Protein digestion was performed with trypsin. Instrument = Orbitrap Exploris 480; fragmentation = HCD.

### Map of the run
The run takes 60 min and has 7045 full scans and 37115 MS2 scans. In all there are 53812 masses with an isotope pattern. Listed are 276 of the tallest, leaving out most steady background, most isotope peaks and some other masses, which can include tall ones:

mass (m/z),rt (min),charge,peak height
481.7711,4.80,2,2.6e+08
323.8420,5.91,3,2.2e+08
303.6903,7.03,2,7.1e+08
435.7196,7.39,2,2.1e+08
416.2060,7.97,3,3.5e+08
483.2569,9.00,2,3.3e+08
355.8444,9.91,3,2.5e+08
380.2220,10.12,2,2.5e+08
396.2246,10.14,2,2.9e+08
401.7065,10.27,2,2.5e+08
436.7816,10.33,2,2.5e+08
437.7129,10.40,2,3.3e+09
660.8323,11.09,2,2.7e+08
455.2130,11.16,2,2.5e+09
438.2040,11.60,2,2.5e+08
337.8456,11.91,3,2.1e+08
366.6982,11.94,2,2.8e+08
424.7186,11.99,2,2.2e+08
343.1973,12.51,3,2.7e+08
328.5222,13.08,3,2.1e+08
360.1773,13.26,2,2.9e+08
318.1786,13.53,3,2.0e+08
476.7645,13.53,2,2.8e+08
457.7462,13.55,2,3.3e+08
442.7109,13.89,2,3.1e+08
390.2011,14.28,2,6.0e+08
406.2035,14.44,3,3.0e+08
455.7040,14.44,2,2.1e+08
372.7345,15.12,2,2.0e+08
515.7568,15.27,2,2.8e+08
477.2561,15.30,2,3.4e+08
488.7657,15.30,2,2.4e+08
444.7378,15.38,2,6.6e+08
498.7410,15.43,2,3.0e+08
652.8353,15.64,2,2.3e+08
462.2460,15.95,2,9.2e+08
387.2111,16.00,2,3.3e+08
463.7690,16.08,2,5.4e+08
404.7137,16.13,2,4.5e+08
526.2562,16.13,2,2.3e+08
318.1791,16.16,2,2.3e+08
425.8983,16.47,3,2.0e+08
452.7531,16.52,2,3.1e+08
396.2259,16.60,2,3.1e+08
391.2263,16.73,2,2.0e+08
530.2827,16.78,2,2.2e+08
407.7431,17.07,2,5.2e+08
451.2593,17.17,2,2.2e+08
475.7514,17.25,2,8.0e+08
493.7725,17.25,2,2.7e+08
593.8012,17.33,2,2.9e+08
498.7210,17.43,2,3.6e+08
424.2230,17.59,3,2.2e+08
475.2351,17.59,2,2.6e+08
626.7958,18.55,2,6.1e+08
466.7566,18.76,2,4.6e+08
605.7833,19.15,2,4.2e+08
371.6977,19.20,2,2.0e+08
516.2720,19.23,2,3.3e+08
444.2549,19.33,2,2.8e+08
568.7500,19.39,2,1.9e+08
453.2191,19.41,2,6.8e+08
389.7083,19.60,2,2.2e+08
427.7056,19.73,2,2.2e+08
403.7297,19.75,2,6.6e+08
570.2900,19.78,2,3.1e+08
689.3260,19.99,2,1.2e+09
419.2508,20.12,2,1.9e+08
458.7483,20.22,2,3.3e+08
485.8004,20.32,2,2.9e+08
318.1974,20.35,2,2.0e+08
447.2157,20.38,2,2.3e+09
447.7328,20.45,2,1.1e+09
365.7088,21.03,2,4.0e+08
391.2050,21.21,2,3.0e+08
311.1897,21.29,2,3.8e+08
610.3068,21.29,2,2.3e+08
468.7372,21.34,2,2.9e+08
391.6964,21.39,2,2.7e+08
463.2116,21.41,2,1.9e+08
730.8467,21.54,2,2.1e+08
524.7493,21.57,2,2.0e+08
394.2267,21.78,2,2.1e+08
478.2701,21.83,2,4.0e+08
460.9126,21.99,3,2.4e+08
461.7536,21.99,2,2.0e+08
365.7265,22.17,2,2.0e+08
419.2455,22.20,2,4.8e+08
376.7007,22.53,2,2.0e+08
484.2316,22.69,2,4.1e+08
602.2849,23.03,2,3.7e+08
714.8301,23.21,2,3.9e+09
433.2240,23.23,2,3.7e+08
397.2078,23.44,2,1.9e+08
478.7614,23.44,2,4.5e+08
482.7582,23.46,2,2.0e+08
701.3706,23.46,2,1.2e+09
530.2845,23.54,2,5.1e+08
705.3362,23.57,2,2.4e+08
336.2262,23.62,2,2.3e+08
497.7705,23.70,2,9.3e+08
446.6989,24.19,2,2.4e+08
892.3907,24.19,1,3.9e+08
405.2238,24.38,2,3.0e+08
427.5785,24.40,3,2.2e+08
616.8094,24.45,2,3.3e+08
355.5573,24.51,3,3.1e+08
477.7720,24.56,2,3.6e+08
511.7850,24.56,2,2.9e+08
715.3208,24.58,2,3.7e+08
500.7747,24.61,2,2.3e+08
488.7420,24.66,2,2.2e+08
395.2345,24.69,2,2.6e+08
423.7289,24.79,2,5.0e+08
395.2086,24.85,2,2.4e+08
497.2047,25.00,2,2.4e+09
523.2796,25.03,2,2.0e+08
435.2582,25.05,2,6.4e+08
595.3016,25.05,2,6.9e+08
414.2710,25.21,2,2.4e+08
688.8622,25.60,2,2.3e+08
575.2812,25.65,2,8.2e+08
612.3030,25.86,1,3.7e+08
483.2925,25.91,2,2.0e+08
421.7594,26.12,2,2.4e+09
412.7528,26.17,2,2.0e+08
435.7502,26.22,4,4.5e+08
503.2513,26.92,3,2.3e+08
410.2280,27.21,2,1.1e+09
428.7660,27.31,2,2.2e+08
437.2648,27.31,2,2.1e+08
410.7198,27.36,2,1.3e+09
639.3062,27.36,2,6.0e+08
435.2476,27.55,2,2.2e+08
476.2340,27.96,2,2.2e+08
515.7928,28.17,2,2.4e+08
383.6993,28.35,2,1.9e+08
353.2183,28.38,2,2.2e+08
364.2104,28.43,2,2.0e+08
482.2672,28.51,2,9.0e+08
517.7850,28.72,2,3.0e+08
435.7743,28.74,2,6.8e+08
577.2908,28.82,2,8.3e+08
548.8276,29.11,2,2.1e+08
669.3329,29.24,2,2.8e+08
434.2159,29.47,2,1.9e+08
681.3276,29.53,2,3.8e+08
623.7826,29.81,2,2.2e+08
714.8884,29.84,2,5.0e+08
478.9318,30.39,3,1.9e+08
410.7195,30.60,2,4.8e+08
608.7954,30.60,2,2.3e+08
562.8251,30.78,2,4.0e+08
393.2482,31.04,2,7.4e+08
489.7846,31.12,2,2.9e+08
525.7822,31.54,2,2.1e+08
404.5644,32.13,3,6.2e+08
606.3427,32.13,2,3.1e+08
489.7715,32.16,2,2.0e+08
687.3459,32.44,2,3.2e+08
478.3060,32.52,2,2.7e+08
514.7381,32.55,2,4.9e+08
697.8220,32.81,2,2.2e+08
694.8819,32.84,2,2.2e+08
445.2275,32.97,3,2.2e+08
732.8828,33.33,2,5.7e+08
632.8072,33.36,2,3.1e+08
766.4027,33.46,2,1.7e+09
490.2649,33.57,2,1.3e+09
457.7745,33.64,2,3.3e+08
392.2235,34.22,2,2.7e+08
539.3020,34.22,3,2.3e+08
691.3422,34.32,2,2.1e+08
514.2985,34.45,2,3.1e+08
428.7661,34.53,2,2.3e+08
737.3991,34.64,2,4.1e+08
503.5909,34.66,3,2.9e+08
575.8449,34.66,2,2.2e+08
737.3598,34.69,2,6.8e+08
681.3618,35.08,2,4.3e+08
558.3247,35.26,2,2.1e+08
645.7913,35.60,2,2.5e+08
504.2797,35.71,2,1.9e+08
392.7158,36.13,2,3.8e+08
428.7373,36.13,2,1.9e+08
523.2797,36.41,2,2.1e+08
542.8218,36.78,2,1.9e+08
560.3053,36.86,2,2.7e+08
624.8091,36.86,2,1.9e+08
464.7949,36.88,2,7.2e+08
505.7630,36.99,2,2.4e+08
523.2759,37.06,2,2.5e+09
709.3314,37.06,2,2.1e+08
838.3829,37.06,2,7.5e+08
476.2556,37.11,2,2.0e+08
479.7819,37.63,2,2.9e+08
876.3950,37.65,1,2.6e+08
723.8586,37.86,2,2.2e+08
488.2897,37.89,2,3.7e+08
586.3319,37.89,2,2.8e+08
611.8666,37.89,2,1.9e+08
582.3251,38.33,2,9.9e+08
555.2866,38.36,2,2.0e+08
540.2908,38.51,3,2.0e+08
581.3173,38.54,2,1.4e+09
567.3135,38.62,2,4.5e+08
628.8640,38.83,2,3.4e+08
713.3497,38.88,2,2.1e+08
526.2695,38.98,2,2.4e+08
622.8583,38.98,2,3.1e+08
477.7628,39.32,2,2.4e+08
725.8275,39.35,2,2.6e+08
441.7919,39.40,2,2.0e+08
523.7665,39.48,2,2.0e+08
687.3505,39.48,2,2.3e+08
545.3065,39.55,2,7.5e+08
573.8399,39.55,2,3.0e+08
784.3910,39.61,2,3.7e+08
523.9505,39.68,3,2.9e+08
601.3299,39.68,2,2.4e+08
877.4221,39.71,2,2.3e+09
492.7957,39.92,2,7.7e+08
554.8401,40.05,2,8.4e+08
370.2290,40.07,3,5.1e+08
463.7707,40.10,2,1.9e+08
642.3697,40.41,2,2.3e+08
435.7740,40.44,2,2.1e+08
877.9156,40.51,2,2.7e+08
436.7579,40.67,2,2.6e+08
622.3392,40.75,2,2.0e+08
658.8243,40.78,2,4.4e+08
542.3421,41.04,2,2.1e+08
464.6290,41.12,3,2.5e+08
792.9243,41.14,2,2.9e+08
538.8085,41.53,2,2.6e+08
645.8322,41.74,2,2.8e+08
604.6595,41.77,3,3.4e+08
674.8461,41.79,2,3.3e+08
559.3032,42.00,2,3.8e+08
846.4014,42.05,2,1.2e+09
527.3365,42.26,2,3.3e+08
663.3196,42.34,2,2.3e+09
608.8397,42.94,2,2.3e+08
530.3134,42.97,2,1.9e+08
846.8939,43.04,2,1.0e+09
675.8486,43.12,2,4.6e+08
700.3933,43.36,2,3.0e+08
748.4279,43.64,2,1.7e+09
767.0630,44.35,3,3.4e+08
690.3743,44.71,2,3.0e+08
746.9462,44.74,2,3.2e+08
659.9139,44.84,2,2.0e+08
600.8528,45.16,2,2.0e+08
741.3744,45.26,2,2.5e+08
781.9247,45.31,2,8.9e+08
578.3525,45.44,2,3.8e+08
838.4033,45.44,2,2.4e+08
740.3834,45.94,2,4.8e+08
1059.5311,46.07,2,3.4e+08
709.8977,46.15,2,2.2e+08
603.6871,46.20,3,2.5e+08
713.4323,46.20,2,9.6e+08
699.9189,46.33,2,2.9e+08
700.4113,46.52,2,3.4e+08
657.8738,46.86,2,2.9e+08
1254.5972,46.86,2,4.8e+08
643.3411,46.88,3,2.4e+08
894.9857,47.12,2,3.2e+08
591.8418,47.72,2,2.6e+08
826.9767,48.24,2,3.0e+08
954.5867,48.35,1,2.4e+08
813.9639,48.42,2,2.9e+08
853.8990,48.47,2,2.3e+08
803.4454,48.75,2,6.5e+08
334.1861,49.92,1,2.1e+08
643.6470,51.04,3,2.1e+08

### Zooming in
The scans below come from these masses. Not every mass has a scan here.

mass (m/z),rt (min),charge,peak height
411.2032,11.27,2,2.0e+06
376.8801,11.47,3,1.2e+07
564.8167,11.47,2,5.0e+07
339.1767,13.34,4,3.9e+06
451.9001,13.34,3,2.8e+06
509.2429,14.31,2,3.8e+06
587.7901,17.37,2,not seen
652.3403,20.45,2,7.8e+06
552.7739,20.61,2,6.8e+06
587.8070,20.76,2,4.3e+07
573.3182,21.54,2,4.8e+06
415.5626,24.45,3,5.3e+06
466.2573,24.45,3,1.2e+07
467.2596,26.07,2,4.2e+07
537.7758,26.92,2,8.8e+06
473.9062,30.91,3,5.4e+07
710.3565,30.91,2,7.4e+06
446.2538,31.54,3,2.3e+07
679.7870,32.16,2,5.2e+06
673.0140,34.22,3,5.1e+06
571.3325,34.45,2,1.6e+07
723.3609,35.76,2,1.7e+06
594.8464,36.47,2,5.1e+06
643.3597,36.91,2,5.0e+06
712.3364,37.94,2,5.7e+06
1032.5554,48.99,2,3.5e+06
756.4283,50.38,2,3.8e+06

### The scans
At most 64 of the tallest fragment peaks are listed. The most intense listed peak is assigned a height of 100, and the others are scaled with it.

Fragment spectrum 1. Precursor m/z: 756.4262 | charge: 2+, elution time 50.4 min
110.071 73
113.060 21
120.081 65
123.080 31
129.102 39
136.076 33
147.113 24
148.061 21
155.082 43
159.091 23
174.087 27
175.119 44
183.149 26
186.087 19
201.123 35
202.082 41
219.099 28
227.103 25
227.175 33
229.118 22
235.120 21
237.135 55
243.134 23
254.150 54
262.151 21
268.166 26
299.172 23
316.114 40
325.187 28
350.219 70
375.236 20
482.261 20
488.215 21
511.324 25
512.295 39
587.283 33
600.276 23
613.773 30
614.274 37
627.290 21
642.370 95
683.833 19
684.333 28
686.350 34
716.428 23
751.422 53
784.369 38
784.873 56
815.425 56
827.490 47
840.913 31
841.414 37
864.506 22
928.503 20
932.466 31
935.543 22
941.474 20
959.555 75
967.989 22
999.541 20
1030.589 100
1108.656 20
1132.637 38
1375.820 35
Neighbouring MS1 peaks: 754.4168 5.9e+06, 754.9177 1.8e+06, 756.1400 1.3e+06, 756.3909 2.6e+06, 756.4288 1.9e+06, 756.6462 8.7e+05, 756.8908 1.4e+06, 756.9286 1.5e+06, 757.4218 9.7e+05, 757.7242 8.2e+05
Plausible peptides:
- LDPGVAGSVLSVLER | fairly high, 90%
Assignments: 1030.589 (y10), 642.370 (y13++), 959.555 (y9), 175.119 (y1), 201.123 (a2), 716.428 (y6), 229.118 (b2), 482.261 (b5)
Probable second peptide in the scan: NSLDSVSDRDHVLELLSAAAIGM[Oxidation]VHLSR (4+), giving 202.082 (b2), 262.151 (y2), 375.236 (y3), 512.295 (y4), 928.503 (y8), 999.541 (y9)

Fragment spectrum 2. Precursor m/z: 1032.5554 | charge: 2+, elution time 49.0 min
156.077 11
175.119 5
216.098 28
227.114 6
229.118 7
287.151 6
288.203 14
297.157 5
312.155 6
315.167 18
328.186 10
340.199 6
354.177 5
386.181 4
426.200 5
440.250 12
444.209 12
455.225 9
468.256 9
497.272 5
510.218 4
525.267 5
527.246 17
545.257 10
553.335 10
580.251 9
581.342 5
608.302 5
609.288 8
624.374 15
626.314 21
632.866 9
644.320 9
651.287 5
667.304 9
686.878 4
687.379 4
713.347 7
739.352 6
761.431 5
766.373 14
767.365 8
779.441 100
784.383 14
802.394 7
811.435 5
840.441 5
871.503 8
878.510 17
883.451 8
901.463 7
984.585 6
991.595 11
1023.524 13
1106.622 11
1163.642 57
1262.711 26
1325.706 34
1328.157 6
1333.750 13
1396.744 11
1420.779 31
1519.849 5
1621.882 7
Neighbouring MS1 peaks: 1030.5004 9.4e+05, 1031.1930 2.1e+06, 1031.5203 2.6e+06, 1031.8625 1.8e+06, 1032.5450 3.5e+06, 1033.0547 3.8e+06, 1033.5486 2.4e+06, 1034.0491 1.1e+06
Plausible peptides:
- TNVETVSAVGDLVPTLQLAH | high, 99%
Assignments: 779.441 (y7), 1163.642 (y11), 1420.779 (y14), 216.098 (b2), 1262.711 (y12), 626.314 (b6-H2O), 315.167 (b3), 527.246 (b5-H2O), 878.510 (y8), 624.374 (internal-PTLQLA), 784.383 (b8-H2O), 1333.750 (y13), 440.250 (internal-PTLQ), 444.209 (b4), 156.077 (y1), 991.595 (y9), 1106.622 (y10), 545.257 (b5), 328.186 (internal-DLV), 553.335 (internal-PTLQL), 468.256 (y4), 644.320 (b6), 883.451 (b9-H2O), 901.463 (b9), 713.347 (b7-H2O), 802.394 (b8), 229.118 (internal-VE), 340.199 (y3), 227.114 (y2), 1519.849 (y15), 761.431 (y7-H2O), 297.157 (b3-H2O), 581.342 (y5), 426.200 (b4-H2O)

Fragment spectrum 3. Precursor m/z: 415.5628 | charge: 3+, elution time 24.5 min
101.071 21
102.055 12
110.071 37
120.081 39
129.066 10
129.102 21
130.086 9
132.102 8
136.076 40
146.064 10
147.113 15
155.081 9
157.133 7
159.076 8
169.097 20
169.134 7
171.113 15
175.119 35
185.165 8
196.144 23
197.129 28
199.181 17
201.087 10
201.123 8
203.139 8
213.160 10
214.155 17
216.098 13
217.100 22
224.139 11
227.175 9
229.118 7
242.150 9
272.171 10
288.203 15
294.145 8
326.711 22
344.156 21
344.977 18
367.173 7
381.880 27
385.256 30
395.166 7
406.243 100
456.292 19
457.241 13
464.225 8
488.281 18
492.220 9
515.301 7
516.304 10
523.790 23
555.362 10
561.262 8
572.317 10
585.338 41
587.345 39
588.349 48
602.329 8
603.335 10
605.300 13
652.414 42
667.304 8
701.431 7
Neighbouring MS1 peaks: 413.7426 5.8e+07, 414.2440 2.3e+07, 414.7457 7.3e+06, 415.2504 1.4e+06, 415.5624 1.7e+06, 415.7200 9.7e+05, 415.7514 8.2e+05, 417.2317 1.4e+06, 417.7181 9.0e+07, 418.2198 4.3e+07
Plausible peptides:
- TPAEGHPGLPLR | high, 99%
Assignments: 652.414 (y6), 110.071 (immonium H), 175.119 (y1), 385.256 (y3), 381.880 (y11+++), 523.790 (y10++), 326.711 (y6++), 171.113 (a2), 288.203 (y2), 102.055 (immonium E), 555.362 (y5), 572.317 (y11++), 242.150 (a3), 492.220 (internal-PAEGH), 395.166 (internal-AEGH)

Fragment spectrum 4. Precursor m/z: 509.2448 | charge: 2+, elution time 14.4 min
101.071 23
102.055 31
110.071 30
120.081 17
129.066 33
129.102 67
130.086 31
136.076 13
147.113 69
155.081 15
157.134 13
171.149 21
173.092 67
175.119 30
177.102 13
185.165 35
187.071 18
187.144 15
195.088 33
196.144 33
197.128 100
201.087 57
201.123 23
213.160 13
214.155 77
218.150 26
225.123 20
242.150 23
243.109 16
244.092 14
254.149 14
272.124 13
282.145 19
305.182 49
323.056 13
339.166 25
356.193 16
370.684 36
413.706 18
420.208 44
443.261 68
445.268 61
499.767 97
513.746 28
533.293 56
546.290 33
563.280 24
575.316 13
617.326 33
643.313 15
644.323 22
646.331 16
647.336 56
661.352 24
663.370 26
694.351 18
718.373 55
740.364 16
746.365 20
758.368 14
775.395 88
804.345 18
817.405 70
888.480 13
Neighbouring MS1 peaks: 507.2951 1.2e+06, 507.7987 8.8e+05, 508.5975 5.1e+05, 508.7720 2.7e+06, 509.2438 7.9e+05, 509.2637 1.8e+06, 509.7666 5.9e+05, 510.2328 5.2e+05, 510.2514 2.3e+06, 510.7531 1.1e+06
Plausible peptides:
- AEAEAEIER | fairly high, 85%
Assignments: 817.405 (y7), 173.092 (a2), 201.087 (b2), 546.290 (y4), 617.326 (y5), 102.055 (immonium E), 175.119 (y1), 746.365 (y6), 272.124 (b3)

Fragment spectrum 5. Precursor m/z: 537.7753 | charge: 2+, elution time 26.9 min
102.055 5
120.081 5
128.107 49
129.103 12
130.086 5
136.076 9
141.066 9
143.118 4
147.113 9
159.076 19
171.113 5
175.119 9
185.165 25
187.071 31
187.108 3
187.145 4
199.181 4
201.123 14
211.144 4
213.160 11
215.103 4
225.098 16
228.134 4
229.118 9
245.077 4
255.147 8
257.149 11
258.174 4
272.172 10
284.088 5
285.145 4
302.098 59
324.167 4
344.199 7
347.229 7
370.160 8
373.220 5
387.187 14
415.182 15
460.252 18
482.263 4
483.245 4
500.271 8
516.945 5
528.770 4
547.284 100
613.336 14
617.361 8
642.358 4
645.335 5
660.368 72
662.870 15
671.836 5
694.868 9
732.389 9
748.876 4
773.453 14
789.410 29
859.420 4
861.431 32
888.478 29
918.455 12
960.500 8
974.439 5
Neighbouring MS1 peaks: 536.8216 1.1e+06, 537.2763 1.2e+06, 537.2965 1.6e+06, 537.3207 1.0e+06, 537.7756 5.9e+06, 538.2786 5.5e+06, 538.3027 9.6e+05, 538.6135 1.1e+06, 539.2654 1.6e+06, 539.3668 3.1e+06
Plausible peptides:
- GEDLLSSTPR | high, 99%
Assignments: 547.284 (y5), 660.368 (y6), 302.098 (b3), 187.071 (b2), 888.478 (y8), 159.076 (a2), 460.252 (y4), 415.182 (b4), 773.453 (y7), 387.187 (a4), 201.123 (internal-LS), 272.172 (y2), 229.118 (internal-DL), 175.119 (y1), 255.147 (y2-NH3), 373.220 (y3), 102.055 (immonium E), 284.088 (b3-H2O), 642.358 (y6-H2O), 528.770 (precursor-H2O++), 245.077 (internal-ED)

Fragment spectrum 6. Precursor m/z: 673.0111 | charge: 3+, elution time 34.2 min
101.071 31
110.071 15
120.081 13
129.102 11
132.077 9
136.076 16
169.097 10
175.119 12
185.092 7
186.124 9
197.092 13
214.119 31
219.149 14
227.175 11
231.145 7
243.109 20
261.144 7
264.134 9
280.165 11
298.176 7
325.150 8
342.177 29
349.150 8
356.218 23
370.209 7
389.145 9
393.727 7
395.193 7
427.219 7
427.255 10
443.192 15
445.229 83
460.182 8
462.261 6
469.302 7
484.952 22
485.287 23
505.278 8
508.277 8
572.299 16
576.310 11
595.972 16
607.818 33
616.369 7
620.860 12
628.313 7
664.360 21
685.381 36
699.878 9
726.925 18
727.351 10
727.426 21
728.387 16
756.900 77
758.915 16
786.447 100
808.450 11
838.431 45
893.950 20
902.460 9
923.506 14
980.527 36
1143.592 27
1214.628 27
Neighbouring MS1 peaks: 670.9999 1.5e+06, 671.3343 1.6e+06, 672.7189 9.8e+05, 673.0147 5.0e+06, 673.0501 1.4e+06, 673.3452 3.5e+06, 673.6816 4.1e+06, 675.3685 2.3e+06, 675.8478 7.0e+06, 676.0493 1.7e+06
Plausible peptides:
- VNQYGGAIAYGHPLASSGVR | high, 99%
Assignments: 786.447 (y8), 756.900 (y16++), 838.431 (y17++), 980.527 (y10), 607.818 (y12++), 214.119 (b2), 101.071 (immonium Q), 342.177 (b3), 1143.592 (y11), 1214.628 (y12), 664.360 (y13++), 243.109 (internal-NQ), 893.950 (y18-NH3++), 136.076 (immonium Y), 728.387 (y15++), 572.299 (y11++), 110.071 (immonium H), 923.506 (y9), 197.092 (b2-NH3), 175.119 (y1), 576.310 (y6), 699.878 (y14++), 902.460 (y18++), 186.124 (a2), 325.150 (b3-NH3), 349.150 (internal-QYG), 505.278 (y5), 393.727 (y8++), 462.261 (y9++)

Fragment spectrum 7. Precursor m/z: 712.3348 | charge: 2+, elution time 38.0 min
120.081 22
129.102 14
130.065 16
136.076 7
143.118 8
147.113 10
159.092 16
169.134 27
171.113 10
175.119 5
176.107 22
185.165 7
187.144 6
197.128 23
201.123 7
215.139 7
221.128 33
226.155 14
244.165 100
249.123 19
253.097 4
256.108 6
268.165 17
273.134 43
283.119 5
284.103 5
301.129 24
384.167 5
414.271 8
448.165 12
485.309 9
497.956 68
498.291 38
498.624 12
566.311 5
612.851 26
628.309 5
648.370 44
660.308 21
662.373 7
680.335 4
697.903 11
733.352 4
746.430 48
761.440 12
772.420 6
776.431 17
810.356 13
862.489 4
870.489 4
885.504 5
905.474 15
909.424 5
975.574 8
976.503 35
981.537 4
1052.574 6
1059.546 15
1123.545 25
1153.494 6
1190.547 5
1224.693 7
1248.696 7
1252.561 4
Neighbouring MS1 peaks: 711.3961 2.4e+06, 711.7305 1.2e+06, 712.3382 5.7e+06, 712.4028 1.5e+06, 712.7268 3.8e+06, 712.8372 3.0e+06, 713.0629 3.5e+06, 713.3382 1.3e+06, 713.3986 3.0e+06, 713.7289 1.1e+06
Plausible peptides:
- NWM[Oxidation]AEYQAGLPK | high, 99%
Assignments: 244.165 (y2), 273.134 (a2), 976.503 (y9), 1123.545 (y10), 301.129 (b2), 776.431 (y7), 268.165 (internal-GLP), 159.092 (immonium W), 905.474 (y8), 1059.546 (y10-CH4SO), 129.102 (y1-H2O), 226.155 (y2-H2O), 448.165 (b3), 147.113 (y1), 485.309 (y5), 414.271 (y4), 136.076 (immonium Y), 284.103 (b2-NH3), 384.167 (b3-CH4SO), 283.119 (b2-H2O), 680.335 (precursor-CH4SO++)

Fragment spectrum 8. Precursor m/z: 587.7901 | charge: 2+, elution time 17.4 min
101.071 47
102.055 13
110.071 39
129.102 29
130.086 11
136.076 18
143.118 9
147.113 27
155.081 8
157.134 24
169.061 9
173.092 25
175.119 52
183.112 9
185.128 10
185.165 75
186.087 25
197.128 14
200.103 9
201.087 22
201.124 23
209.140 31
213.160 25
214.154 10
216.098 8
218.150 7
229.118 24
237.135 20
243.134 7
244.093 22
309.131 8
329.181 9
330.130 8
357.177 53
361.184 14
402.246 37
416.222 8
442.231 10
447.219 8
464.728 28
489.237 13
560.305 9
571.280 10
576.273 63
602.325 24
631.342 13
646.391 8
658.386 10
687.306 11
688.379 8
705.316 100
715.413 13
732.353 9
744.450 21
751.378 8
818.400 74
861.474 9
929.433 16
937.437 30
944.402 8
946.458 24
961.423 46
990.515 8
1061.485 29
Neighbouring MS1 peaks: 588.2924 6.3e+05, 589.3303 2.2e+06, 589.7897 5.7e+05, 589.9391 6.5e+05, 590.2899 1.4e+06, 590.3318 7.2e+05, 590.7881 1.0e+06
Plausible peptides:
- LDQLESQADR | high, 99%
Assignments: 705.316 (y6), 818.400 (y7), 576.273 (y5), 357.177 (b3), 175.119 (y1), 101.071 (immonium Q), 1061.485 (y9), 464.728 (y8-H2O++), 229.118 (b2), 946.458 (y8), 201.124 (a2), 929.433 (y8-NH3), 361.184 (y3), 489.237 (y4), 102.055 (immonium E), 687.306 (y6-H2O), 329.181 (a3)

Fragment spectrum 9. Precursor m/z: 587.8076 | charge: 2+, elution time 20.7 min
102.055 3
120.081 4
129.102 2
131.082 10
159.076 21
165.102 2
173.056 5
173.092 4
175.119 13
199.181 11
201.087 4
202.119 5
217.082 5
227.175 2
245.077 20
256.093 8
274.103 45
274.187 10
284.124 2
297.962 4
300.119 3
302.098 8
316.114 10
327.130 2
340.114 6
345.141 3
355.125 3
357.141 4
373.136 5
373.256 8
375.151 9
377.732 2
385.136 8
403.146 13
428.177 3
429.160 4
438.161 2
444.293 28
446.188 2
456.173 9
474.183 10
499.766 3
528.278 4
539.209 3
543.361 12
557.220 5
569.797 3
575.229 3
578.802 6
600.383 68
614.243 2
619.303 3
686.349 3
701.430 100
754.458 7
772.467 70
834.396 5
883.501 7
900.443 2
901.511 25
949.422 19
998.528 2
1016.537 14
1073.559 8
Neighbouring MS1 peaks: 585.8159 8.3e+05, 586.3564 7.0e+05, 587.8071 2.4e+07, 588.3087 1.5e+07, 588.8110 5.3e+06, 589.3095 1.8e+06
Plausible peptides:
- TGDEATGVAVVR | high, 99%
Assignments: 701.430 (y7), 772.467 (y8), 600.383 (y6), 274.103 (b3), 444.293 (y4), 901.511 (y9), 159.076 (b2), 245.077 (internal-DE), 1016.537 (y10), 175.119 (y1), 403.146 (b4), 543.361 (y5), 316.114 (internal-DEA), 474.183 (b5), 131.082 (a2), 274.187 (y2), 456.173 (b5-H2O), 375.151 (a4), 385.136 (b4-H2O), 302.098 (internal-GDE), 256.093 (b3-H2O), 1073.559 (y11), 373.256 (y3), 883.501 (y9-H2O), 754.458 (y8-H2O), 578.802 (precursor-H2O++), 173.056 (internal-GD), 217.082 (internal-DE-CO), 373.136 (internal-GDEA), 557.220 (b6-H2O), 201.087 (internal-EA), 173.092 (internal-AT), 528.278 (y11-H2O++), 499.766 (y10-H2O++), 575.229 (b6), 102.055 (immonium E), 614.243 (b7-H2O), 998.528 (y10-H2O), 446.188 (a5), 377.732 (y8-H2O++)

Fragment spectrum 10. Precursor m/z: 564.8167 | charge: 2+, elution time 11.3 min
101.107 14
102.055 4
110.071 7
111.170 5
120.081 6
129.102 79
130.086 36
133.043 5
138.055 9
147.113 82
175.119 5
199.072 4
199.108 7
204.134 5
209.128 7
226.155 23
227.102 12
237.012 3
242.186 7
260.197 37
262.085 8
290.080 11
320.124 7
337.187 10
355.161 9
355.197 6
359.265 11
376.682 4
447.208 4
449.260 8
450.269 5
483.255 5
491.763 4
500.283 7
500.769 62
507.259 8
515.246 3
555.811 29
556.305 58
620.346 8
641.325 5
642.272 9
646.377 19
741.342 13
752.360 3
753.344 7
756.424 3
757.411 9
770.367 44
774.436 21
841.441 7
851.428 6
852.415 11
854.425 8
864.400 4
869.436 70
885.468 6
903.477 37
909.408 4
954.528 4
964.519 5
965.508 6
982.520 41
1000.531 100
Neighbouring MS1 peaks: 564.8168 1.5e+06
Plausible peptides:
- KPEQGTEVLK | high, 99%
Assignments: 1000.531 (y9), 147.113 (y1), 129.102 (y1-H2O), 869.436 (b8), 500.769 (y9++), 556.305 (precursor-NH3++), 770.367 (b7), 982.520 (b9), 260.197 (y2), 903.477 (y8), 130.086 (y1-NH3), 555.811 (precursor-H2O++), 226.155 (b2), 774.436 (y7), 646.377 (y6), 101.107 (a1), 227.102 (internal-PE), 359.265 (y3), 852.415 (b8-NH3), 337.187 (b3-H2O), 757.411 (y7-NH3), 642.272 (internal-PEQGTE), 355.161 (internal-PEQ), 841.441 (a8), 209.128 (b2-NH3), 242.186 (y2-H2O), 199.108 (internal-PE-CO), 753.344 (b7-NH3), 851.428 (b8-H2O), 885.468 (y8-H2O), 355.197 (b3), 641.325 (b6), 483.255 (b4), 954.528 (a9), 102.055 (immonium E), 376.682 (b7-H2O++), 491.763 (b9++), 752.360 (b7-H2O), 756.424 (y7-H2O)

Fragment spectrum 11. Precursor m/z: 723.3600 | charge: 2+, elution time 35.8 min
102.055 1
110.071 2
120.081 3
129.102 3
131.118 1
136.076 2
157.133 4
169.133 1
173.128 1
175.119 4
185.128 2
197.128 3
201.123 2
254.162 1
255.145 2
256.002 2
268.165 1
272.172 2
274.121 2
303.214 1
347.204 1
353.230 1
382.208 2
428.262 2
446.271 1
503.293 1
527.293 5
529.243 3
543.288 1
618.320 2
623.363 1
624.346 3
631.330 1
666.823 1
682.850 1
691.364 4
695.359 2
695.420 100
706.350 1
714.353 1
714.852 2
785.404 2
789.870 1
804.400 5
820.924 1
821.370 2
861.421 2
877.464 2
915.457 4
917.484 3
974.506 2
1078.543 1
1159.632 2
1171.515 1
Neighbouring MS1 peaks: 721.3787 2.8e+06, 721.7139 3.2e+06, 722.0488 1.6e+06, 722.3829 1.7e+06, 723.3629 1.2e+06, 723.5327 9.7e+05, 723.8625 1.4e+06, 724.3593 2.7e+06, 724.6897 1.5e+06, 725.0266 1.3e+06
Plausible peptides:
- [Delta:H(2)C(2)]-IGANM[Oxidation]IWDAEKR | very low, 35%
Assignments: 804.400 (y6), 691.364 (precursor-CH4SO++), 175.119 (y1), 529.243 (b5), 917.484 (y7), 197.128 (b2), 382.208 (b4), 618.320 (y5), 714.852 (precursor-NH3++), 503.293 (y4), 303.214 (y2), 714.353 (precursor-H2O++), 169.133 (a2), 268.165 (b3), 102.055 (immonium E)

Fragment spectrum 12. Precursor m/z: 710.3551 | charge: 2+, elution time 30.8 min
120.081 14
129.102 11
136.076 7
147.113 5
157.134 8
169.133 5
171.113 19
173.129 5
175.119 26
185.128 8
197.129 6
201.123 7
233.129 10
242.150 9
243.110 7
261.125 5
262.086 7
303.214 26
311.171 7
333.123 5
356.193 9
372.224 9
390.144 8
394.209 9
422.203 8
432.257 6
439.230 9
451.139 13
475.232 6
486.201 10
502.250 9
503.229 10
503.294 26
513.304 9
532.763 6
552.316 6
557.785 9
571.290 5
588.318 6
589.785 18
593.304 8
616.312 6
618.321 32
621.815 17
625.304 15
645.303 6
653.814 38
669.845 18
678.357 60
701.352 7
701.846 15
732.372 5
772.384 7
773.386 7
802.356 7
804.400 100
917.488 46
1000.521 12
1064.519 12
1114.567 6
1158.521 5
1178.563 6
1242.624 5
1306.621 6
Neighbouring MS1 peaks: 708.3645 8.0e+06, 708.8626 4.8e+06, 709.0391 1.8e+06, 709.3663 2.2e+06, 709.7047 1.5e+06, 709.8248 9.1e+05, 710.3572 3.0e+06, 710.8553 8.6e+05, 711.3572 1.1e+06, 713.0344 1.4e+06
Plausible peptides:
- IGANM[Oxidation]IWDAEKR | high, 99%
Assignments: 804.400 (y6), 678.357 (precursor-CH4SO++), 917.488 (y7), 653.814 (y11++), 618.321 (y5), 303.214 (y2), 503.294 (y4), 175.119 (y1), 171.113 (b2), 589.785 (y9++), 621.815 (y11-CH4SO++), 701.846 (precursor-NH3++), 625.304 (y10++), 1000.521 (y8-CH4SO), 1064.519 (y8), 486.201 (b5-NH3), 503.229 (b5), 557.785 (y9-CH4SO++), 242.150 (b3), 439.230 (b5-CH4SO), 356.193 (b4), 593.304 (y10-CH4SO++), 390.144 (internal-GANM[Oxidation]), 262.086 (internal-NM[Oxidation]), 701.352 (precursor-H2O++), 243.110 (internal-GAN), 1306.621 (y11), 1114.567 (y9-CH4SO), 1178.563 (y9), 532.763 (y8++), 588.318 (a6), 552.316 (b6-CH4SO), 645.303 (y11-NH3++), 432.257 (y3), 616.312 (b6), 475.232 (a5), 261.125 (internal-M[Oxidation]I), 1242.624 (y11-CH4SO), 333.123 (internal-ANM[Oxidation])

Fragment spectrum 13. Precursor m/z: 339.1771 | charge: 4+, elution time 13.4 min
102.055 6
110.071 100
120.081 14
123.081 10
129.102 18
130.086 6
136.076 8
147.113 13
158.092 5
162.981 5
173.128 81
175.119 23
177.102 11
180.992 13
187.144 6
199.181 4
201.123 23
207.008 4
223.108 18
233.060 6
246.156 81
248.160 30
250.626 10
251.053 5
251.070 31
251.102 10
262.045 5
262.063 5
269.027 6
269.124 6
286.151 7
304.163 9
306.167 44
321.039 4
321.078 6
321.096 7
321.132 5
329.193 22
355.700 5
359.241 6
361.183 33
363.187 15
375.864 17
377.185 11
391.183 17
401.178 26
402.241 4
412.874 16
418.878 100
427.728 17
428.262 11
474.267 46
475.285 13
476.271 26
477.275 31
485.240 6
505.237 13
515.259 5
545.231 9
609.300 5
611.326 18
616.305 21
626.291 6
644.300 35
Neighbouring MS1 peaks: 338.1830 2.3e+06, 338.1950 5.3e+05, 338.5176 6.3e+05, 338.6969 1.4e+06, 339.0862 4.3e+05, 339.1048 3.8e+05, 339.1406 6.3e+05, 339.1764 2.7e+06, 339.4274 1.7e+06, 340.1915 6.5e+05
Plausible peptides:
- VERN[Deamidated]GSVHIDAR | high, 98%
Assignments: 110.071 (immonium H), 418.878 (y11+++), 246.156 (y2), 474.267 (y4), 306.167 (y5++), 644.300 (b6), 361.183 (y3), 401.178 (internal-ERN[Deamidated]), 201.123 (a2), 175.119 (y1), 616.305 (a6), 611.326 (y5), 427.728 (y8++), 375.864 (y10+++), 250.626 (b4++), 286.151 (internal-ER), 485.240 (y9++), 626.291 (b6-H2O), 102.055 (immonium E), 158.092 (y1-NH3), 355.700 (y6++)

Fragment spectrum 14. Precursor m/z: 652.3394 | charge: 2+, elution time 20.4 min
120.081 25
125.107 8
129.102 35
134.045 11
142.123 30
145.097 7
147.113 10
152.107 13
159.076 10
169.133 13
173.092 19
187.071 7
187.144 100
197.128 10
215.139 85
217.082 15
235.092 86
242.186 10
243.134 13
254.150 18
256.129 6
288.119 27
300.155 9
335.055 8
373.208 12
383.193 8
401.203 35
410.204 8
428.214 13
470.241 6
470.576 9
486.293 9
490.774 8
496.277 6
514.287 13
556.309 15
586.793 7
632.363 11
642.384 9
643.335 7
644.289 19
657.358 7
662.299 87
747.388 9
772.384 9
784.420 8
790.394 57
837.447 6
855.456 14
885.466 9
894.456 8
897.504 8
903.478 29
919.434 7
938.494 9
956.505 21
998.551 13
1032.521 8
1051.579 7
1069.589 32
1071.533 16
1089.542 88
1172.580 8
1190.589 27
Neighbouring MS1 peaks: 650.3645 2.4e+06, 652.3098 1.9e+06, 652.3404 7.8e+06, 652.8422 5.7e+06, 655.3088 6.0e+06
Plausible peptides:
- LTGELKPGTTATD | high, 99%
Assignments: 187.144 (a2), 1089.542 (y11), 662.299 (y7), 235.092 (y2), 215.139 (b2), 790.394 (y8), 401.203 (b4), 1069.589 (b11), 903.478 (y9), 1190.589 (y12), 288.119 (y3-H2O), 644.289 (y7-H2O), 173.092 (internal-TA), 254.150 (b3-H2O), 1071.533 (y11-H2O), 217.082 (y2-H2O), 998.551 (b10), 243.134 (internal-EL), 428.214 (internal-PGTTA), 514.287 (b5), 373.208 (a4), 134.045 (y1), 242.186 (internal-LK), 197.128 (b2-H2O), 159.076 (internal-TG), 772.384 (y8-H2O), 486.293 (a5), 885.466 (y9-H2O), 300.155 (internal-GEL), 642.384 (b6), 383.193 (b4-H2O), 490.774 (b10-H2O++), 1172.580 (y12-H2O), 1032.521 (y10), 897.504 (b9), 145.097 (internal-TA-CO), 1051.579 (b11-H2O), 643.335 (precursor-H2O++), 586.793 (y12-H2O++), 187.071 (internal-GE), 496.277 (b5-H2O), 256.129 (internal-PGT)

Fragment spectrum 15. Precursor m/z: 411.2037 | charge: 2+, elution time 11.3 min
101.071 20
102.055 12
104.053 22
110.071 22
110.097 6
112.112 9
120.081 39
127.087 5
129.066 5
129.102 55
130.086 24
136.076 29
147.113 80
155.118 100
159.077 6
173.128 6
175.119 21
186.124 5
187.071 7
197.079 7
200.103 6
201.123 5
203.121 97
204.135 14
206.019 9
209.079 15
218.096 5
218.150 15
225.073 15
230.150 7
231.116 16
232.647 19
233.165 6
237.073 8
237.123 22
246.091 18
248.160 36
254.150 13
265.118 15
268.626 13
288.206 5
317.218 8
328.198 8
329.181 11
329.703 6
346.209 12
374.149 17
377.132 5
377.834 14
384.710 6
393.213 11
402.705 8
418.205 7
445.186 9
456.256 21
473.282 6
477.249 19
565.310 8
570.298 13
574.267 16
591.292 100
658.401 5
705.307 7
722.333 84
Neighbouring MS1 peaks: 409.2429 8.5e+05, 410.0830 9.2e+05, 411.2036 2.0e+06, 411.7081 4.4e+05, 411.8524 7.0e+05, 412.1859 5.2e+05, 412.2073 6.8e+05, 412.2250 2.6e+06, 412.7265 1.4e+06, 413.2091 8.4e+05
Plausible peptides:
- VMNMQAK | high, 99%
Assignments: 591.292 (y5), 203.121 (a2), 722.333 (y6), 147.113 (y1), 129.102 (y1-H2O), 130.086 (y1-NH3), 104.053 (immonium M), 101.071 (immonium Q), 477.249 (y4), 246.091 (internal-MN), 374.149 (internal-NMQ), 574.267 (y5-NH3), 231.116 (b2), 218.150 (y2), 346.209 (y3), 329.181 (y3-NH3), 445.186 (internal-NMQA), 328.198 (y3-H2O), 705.307 (y6-NH3), 200.103 (internal-QA), 377.132 (internal-MNM), 218.096 (internal-MN-CO), 201.123 (y2-NH3)

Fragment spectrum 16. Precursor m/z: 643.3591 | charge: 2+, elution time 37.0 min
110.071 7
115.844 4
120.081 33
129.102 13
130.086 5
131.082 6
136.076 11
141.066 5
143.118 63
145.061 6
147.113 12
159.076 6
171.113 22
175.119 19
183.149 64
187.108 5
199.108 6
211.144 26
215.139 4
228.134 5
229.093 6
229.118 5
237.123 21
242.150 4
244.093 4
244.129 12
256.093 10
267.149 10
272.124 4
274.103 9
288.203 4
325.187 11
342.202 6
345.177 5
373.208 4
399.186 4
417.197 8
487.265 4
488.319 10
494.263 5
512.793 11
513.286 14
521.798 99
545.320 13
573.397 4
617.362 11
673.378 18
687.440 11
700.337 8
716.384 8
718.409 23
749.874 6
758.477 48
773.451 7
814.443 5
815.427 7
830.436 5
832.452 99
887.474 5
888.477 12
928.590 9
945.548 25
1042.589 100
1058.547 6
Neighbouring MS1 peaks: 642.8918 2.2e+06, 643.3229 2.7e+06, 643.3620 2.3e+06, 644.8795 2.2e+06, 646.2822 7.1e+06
Plausible peptides:
- SGVPINTETLVR | high, 99%
Assignments: 1042.589 (y9), 832.452 (y7), 521.798 (y9++), 183.149 (internal-PI-CO), 211.144 (internal-PI), 718.409 (y6), 175.119 (y1), 513.286 (y9-NH3++), 244.129 (b3), 617.362 (y5), 325.187 (internal-PIN), 512.793 (y9-H2O++), 488.319 (y4), 815.427 (y7-NH3), 145.061 (b2), 228.134 (internal-IN), 814.443 (y7-H2O), 215.139 (internal-TL)

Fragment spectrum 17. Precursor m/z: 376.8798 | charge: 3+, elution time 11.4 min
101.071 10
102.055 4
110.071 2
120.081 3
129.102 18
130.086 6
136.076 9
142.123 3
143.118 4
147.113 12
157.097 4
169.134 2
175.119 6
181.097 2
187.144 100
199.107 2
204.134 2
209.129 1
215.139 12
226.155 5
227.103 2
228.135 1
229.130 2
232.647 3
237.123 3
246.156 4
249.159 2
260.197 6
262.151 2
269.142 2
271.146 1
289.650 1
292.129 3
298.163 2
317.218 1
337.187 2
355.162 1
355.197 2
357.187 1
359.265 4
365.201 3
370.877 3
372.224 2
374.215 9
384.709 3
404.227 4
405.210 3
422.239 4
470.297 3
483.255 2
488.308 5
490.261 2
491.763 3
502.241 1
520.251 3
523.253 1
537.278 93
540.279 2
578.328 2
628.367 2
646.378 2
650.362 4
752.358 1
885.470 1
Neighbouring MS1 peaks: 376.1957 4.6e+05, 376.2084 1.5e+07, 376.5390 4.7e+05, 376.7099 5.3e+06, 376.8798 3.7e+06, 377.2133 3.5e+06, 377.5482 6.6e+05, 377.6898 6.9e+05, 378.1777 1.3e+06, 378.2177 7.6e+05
Same neutral mass as scan 10, in a different charge state and at about the same time. Shared peaks include that scan's b2, b3, b4, b9++, y1, y2, y3 and y6.
Plausible peptides:
- KPEQGTEVLK | high, 99%
Assignments: 129.102 (y1-H2O), 147.113 (y1), 101.071 (immonium Q), 260.197 (y2), 130.086 (y1-NH3), 488.308 (y4), 226.155 (b2), 359.265 (y3), 102.055 (immonium E), 491.763 (b9++), 470.297 (y4-H2O), 370.877 (precursor-H2O+++), 540.279 (b5), 355.197 (b3), 483.255 (b4), 646.378 (y6), 337.187 (b3-H2O), 628.367 (y6-H2O), 885.470 (y8-H2O), 209.129 (b2-NH3), 523.253 (b5-NH3), 752.358 (b7-H2O)

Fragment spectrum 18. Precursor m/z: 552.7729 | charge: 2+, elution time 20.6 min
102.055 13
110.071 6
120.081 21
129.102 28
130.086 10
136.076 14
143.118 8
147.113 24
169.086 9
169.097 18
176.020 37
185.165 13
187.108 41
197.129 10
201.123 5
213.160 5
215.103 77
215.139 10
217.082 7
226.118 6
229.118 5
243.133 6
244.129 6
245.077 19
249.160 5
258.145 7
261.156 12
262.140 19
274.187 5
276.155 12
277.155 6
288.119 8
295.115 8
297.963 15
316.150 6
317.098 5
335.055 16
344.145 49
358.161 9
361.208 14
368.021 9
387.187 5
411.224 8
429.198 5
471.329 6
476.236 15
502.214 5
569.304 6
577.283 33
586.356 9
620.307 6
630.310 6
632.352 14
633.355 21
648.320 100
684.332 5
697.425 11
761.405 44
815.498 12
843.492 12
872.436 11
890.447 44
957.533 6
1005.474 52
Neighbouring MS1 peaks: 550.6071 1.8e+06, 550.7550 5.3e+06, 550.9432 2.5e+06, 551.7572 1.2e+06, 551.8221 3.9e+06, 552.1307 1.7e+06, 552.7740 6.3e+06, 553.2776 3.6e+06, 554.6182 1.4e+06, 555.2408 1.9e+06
Plausible peptides:
- VDEIATDVDK | high, 99%
Assignments: 648.320 (y6), 215.103 (b2), 1005.474 (y9), 344.145 (b3), 761.405 (y7), 890.447 (y8), 187.108 (a2), 577.283 (y5), 129.102 (y1-H2O), 147.113 (y1), 245.077 (internal-DE), 262.140 (y2), 476.236 (y4), 361.208 (y3), 102.055 (immonium E), 872.436 (y8-H2O), 130.086 (y1-NH3), 215.139 (internal-EI-CO), 358.161 (internal-DEI), 288.119 (internal-ATD), 217.082 (internal-TD), 316.150 (a3), 630.310 (y6-H2O), 244.129 (y2-H2O), 243.133 (internal-EI), 429.198 (internal-DEIA), 387.187 (internal-ATDV)

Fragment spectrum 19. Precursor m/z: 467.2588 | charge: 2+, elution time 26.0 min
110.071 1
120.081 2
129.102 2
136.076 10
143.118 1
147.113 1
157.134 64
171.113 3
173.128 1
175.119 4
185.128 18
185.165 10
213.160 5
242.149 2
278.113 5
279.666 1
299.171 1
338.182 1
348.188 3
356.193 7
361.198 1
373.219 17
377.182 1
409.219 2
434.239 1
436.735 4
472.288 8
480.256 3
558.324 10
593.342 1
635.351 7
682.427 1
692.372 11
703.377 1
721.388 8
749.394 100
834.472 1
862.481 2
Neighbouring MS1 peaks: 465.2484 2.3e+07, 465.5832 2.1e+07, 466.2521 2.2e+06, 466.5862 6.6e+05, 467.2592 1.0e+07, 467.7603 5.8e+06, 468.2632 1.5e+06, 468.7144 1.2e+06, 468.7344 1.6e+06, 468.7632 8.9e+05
Plausible peptides:
- ALGGYVPTR | high, 99%
Assignments: 749.394 (y7), 157.134 (a2), 185.128 (b2), 373.219 (y3), 692.372 (y6), 136.076 (immonium Y), 472.288 (y4), 356.193 (y3-NH3), 635.351 (y5), 278.113 (internal-GGY), 175.119 (y1), 171.113 (internal-LG), 242.149 (b3), 862.481 (y8), 377.182 (internal-GGYV), 143.118 (internal-LG-CO), 299.171 (b4)

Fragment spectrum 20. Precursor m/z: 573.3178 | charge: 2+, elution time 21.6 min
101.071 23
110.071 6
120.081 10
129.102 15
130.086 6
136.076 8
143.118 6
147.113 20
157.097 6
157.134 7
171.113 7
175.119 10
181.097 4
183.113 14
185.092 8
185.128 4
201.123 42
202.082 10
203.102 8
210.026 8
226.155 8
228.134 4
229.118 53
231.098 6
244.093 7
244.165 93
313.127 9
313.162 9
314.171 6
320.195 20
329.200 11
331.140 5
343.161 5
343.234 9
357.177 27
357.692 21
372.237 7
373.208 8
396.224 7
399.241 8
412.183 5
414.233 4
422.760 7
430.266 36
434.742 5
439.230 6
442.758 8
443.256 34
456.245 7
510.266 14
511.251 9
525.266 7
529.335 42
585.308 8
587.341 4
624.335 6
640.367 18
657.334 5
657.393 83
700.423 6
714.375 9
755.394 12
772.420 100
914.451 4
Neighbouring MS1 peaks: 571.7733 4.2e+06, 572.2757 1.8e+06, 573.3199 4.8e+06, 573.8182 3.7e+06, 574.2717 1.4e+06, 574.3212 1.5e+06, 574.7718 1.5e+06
Plausible peptides: none found

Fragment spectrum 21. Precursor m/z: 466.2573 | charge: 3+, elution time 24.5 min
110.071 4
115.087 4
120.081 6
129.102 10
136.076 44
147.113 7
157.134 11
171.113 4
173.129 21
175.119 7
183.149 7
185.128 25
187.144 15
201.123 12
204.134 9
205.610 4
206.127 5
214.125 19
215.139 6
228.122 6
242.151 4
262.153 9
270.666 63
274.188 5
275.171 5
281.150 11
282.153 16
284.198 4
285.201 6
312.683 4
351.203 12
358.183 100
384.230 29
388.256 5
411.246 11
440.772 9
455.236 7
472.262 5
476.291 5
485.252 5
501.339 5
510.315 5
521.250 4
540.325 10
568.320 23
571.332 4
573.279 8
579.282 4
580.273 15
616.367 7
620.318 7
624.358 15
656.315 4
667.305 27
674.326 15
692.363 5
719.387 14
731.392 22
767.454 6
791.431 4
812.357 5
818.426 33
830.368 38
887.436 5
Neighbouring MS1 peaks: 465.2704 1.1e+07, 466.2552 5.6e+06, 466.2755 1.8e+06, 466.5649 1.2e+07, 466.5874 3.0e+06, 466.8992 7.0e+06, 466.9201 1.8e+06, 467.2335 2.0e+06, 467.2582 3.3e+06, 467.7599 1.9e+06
Plausible peptides:
- FRPGDTVNVHVR | fairly high, 85%
Assignments: 624.358 (y5), 674.326 (b6), 411.246 (y3), 573.279 (b5), 175.119 (y1), 120.081 (immonium F), 510.315 (y4), 887.436 (b8), 206.127 (y3++), 274.188 (y2), 110.071 (immonium H), 656.315 (b6-H2O), 312.683 (y5++)

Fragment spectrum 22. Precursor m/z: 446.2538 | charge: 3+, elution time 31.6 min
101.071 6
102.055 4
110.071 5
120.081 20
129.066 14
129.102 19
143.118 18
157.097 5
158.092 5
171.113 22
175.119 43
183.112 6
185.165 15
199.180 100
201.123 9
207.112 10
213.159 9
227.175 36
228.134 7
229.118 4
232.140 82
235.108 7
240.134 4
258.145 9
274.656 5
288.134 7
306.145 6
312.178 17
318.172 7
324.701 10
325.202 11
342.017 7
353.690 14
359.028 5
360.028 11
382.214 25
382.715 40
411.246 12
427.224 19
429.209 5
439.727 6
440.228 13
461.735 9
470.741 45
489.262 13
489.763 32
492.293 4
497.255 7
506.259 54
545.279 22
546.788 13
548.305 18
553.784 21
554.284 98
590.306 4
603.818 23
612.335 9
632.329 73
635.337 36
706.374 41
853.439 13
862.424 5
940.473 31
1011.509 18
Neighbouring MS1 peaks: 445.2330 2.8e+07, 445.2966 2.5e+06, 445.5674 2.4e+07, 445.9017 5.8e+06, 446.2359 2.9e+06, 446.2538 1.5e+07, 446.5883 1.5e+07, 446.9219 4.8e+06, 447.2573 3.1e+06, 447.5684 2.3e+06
Plausible peptides:
- IIVASFASHVHR | high, 99%
Assignments: 199.180 (a2), 506.259 (y9++), 470.741 (y8++), 175.119 (y1), 706.374 (y6), 227.175 (b2), 635.337 (y5), 940.473 (y8), 603.818 (y11-NH3++), 171.113 (internal-VA), 120.081 (immonium F), 427.224 (y7++), 1011.509 (y9), 143.118 (internal-VA-CO), 548.305 (y4), 312.178 (y2), 185.165 (internal-IV-CO), 353.690 (y6++), 853.439 (y7), 546.788 (y10-H2O++), 411.246 (y3), 207.112 (internal-SF-CO), 258.145 (internal-VAS), 461.735 (y8-H2O++), 213.159 (internal-IV), 612.335 (y11++), 318.172 (y5++), 288.134 (internal-ASF-H2O), 497.255 (y9-H2O++), 235.108 (internal-SF), 306.145 (internal-ASF), 158.092 (y1-NH3), 274.656 (y4++), 110.071 (immonium H), 240.134 (internal-VAS-H2O)

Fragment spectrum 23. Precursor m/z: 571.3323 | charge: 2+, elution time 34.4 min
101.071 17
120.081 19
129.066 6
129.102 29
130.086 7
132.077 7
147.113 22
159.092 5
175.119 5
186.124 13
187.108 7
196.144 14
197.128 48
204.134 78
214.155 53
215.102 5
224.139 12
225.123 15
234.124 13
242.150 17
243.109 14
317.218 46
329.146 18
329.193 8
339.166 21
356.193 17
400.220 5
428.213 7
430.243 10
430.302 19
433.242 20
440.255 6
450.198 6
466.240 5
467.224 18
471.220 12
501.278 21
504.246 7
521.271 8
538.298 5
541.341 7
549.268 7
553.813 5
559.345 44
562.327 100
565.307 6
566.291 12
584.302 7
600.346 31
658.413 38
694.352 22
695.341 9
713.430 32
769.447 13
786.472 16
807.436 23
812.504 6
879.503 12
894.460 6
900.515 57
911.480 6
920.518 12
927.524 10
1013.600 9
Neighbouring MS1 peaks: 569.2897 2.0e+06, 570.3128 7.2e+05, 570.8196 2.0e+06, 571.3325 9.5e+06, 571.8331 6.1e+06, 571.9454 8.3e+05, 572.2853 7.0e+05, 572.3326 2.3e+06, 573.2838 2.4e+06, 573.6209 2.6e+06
Plausible peptides:
- QLNQVEILGK | high, 99%
Assignments: 562.327 (precursor-H2O++), 204.134 (y2), 900.515 (y8), 214.155 (a2), 317.218 (y3), 559.345 (y5), 658.413 (y6), 129.102 (y1-H2O), 807.436 (b7-H2O), 147.113 (y1), 694.352 (b6-H2O), 339.166 (b3-NH3), 430.302 (y4), 467.224 (b4-NH3), 242.150 (b2), 356.193 (b3), 101.071 (a1), 786.472 (y7), 225.123 (b2-NH3), 243.109 (internal-NQ), 186.124 (y2-H2O), 769.447 (y7-NH3), 566.291 (b5-NH3), 471.220 (internal-NQVE), 224.139 (b2-H2O), 920.518 (b8-H2O), 1013.600 (y9), 695.341 (b6-NH3), 130.086 (y1-NH3), 187.108 (y2-NH3), 565.307 (b5-H2O), 466.240 (b4-H2O)
Probable second peptide in the scan: GGVDVLVATPGR (2+), giving 175.119 (y1), 329.146 (b4), 329.193 (y3), 428.213 (b5), 430.243 (y4), 501.278 (y5), 600.346 (y6), 713.430 (y7), 812.504 (y8), 927.524 (y9)

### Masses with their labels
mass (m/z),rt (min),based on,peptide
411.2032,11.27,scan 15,VMNMQAK
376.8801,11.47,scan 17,KPEQGTEVLK
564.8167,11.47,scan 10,KPEQGTEVLK
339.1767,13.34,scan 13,VERN[Deamidated]GSVHIDAR
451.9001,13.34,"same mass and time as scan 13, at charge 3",VERN[Deamidated]GSVHIDAR
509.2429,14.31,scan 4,AEAEAEIER
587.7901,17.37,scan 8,LDQLESQADR
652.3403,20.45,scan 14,LTGELKPGTTATD
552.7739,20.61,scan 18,VDEIATDVDK
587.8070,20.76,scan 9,TGDEATGVAVVR
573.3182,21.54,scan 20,unknown
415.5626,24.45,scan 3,TPAEGHPGLPLR
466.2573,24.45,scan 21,FRPGDTVNVHVR
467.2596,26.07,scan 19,ALGGYVPTR
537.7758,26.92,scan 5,GEDLLSSTPR
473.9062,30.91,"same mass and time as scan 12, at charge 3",IGANM[Oxidation]IWDAEKR
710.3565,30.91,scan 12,IGANM[Oxidation]IWDAEKR
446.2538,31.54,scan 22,IIVASFASHVHR
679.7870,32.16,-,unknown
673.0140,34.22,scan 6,VNQYGGAIAYGHPLASSGVR
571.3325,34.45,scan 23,QLNQVEILGK
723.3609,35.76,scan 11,[Delta:H(2)C(2)]-IGANM[Oxidation]IWDAEKR (only a guess)
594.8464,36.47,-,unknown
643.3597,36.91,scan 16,SGVPINTETLVR
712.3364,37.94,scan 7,NWM[Oxidation]AEYQAGLPK
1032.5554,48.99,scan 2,TNVETVSAVGDLVPTLQLAH
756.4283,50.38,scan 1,LDPGVAGSVLSVLER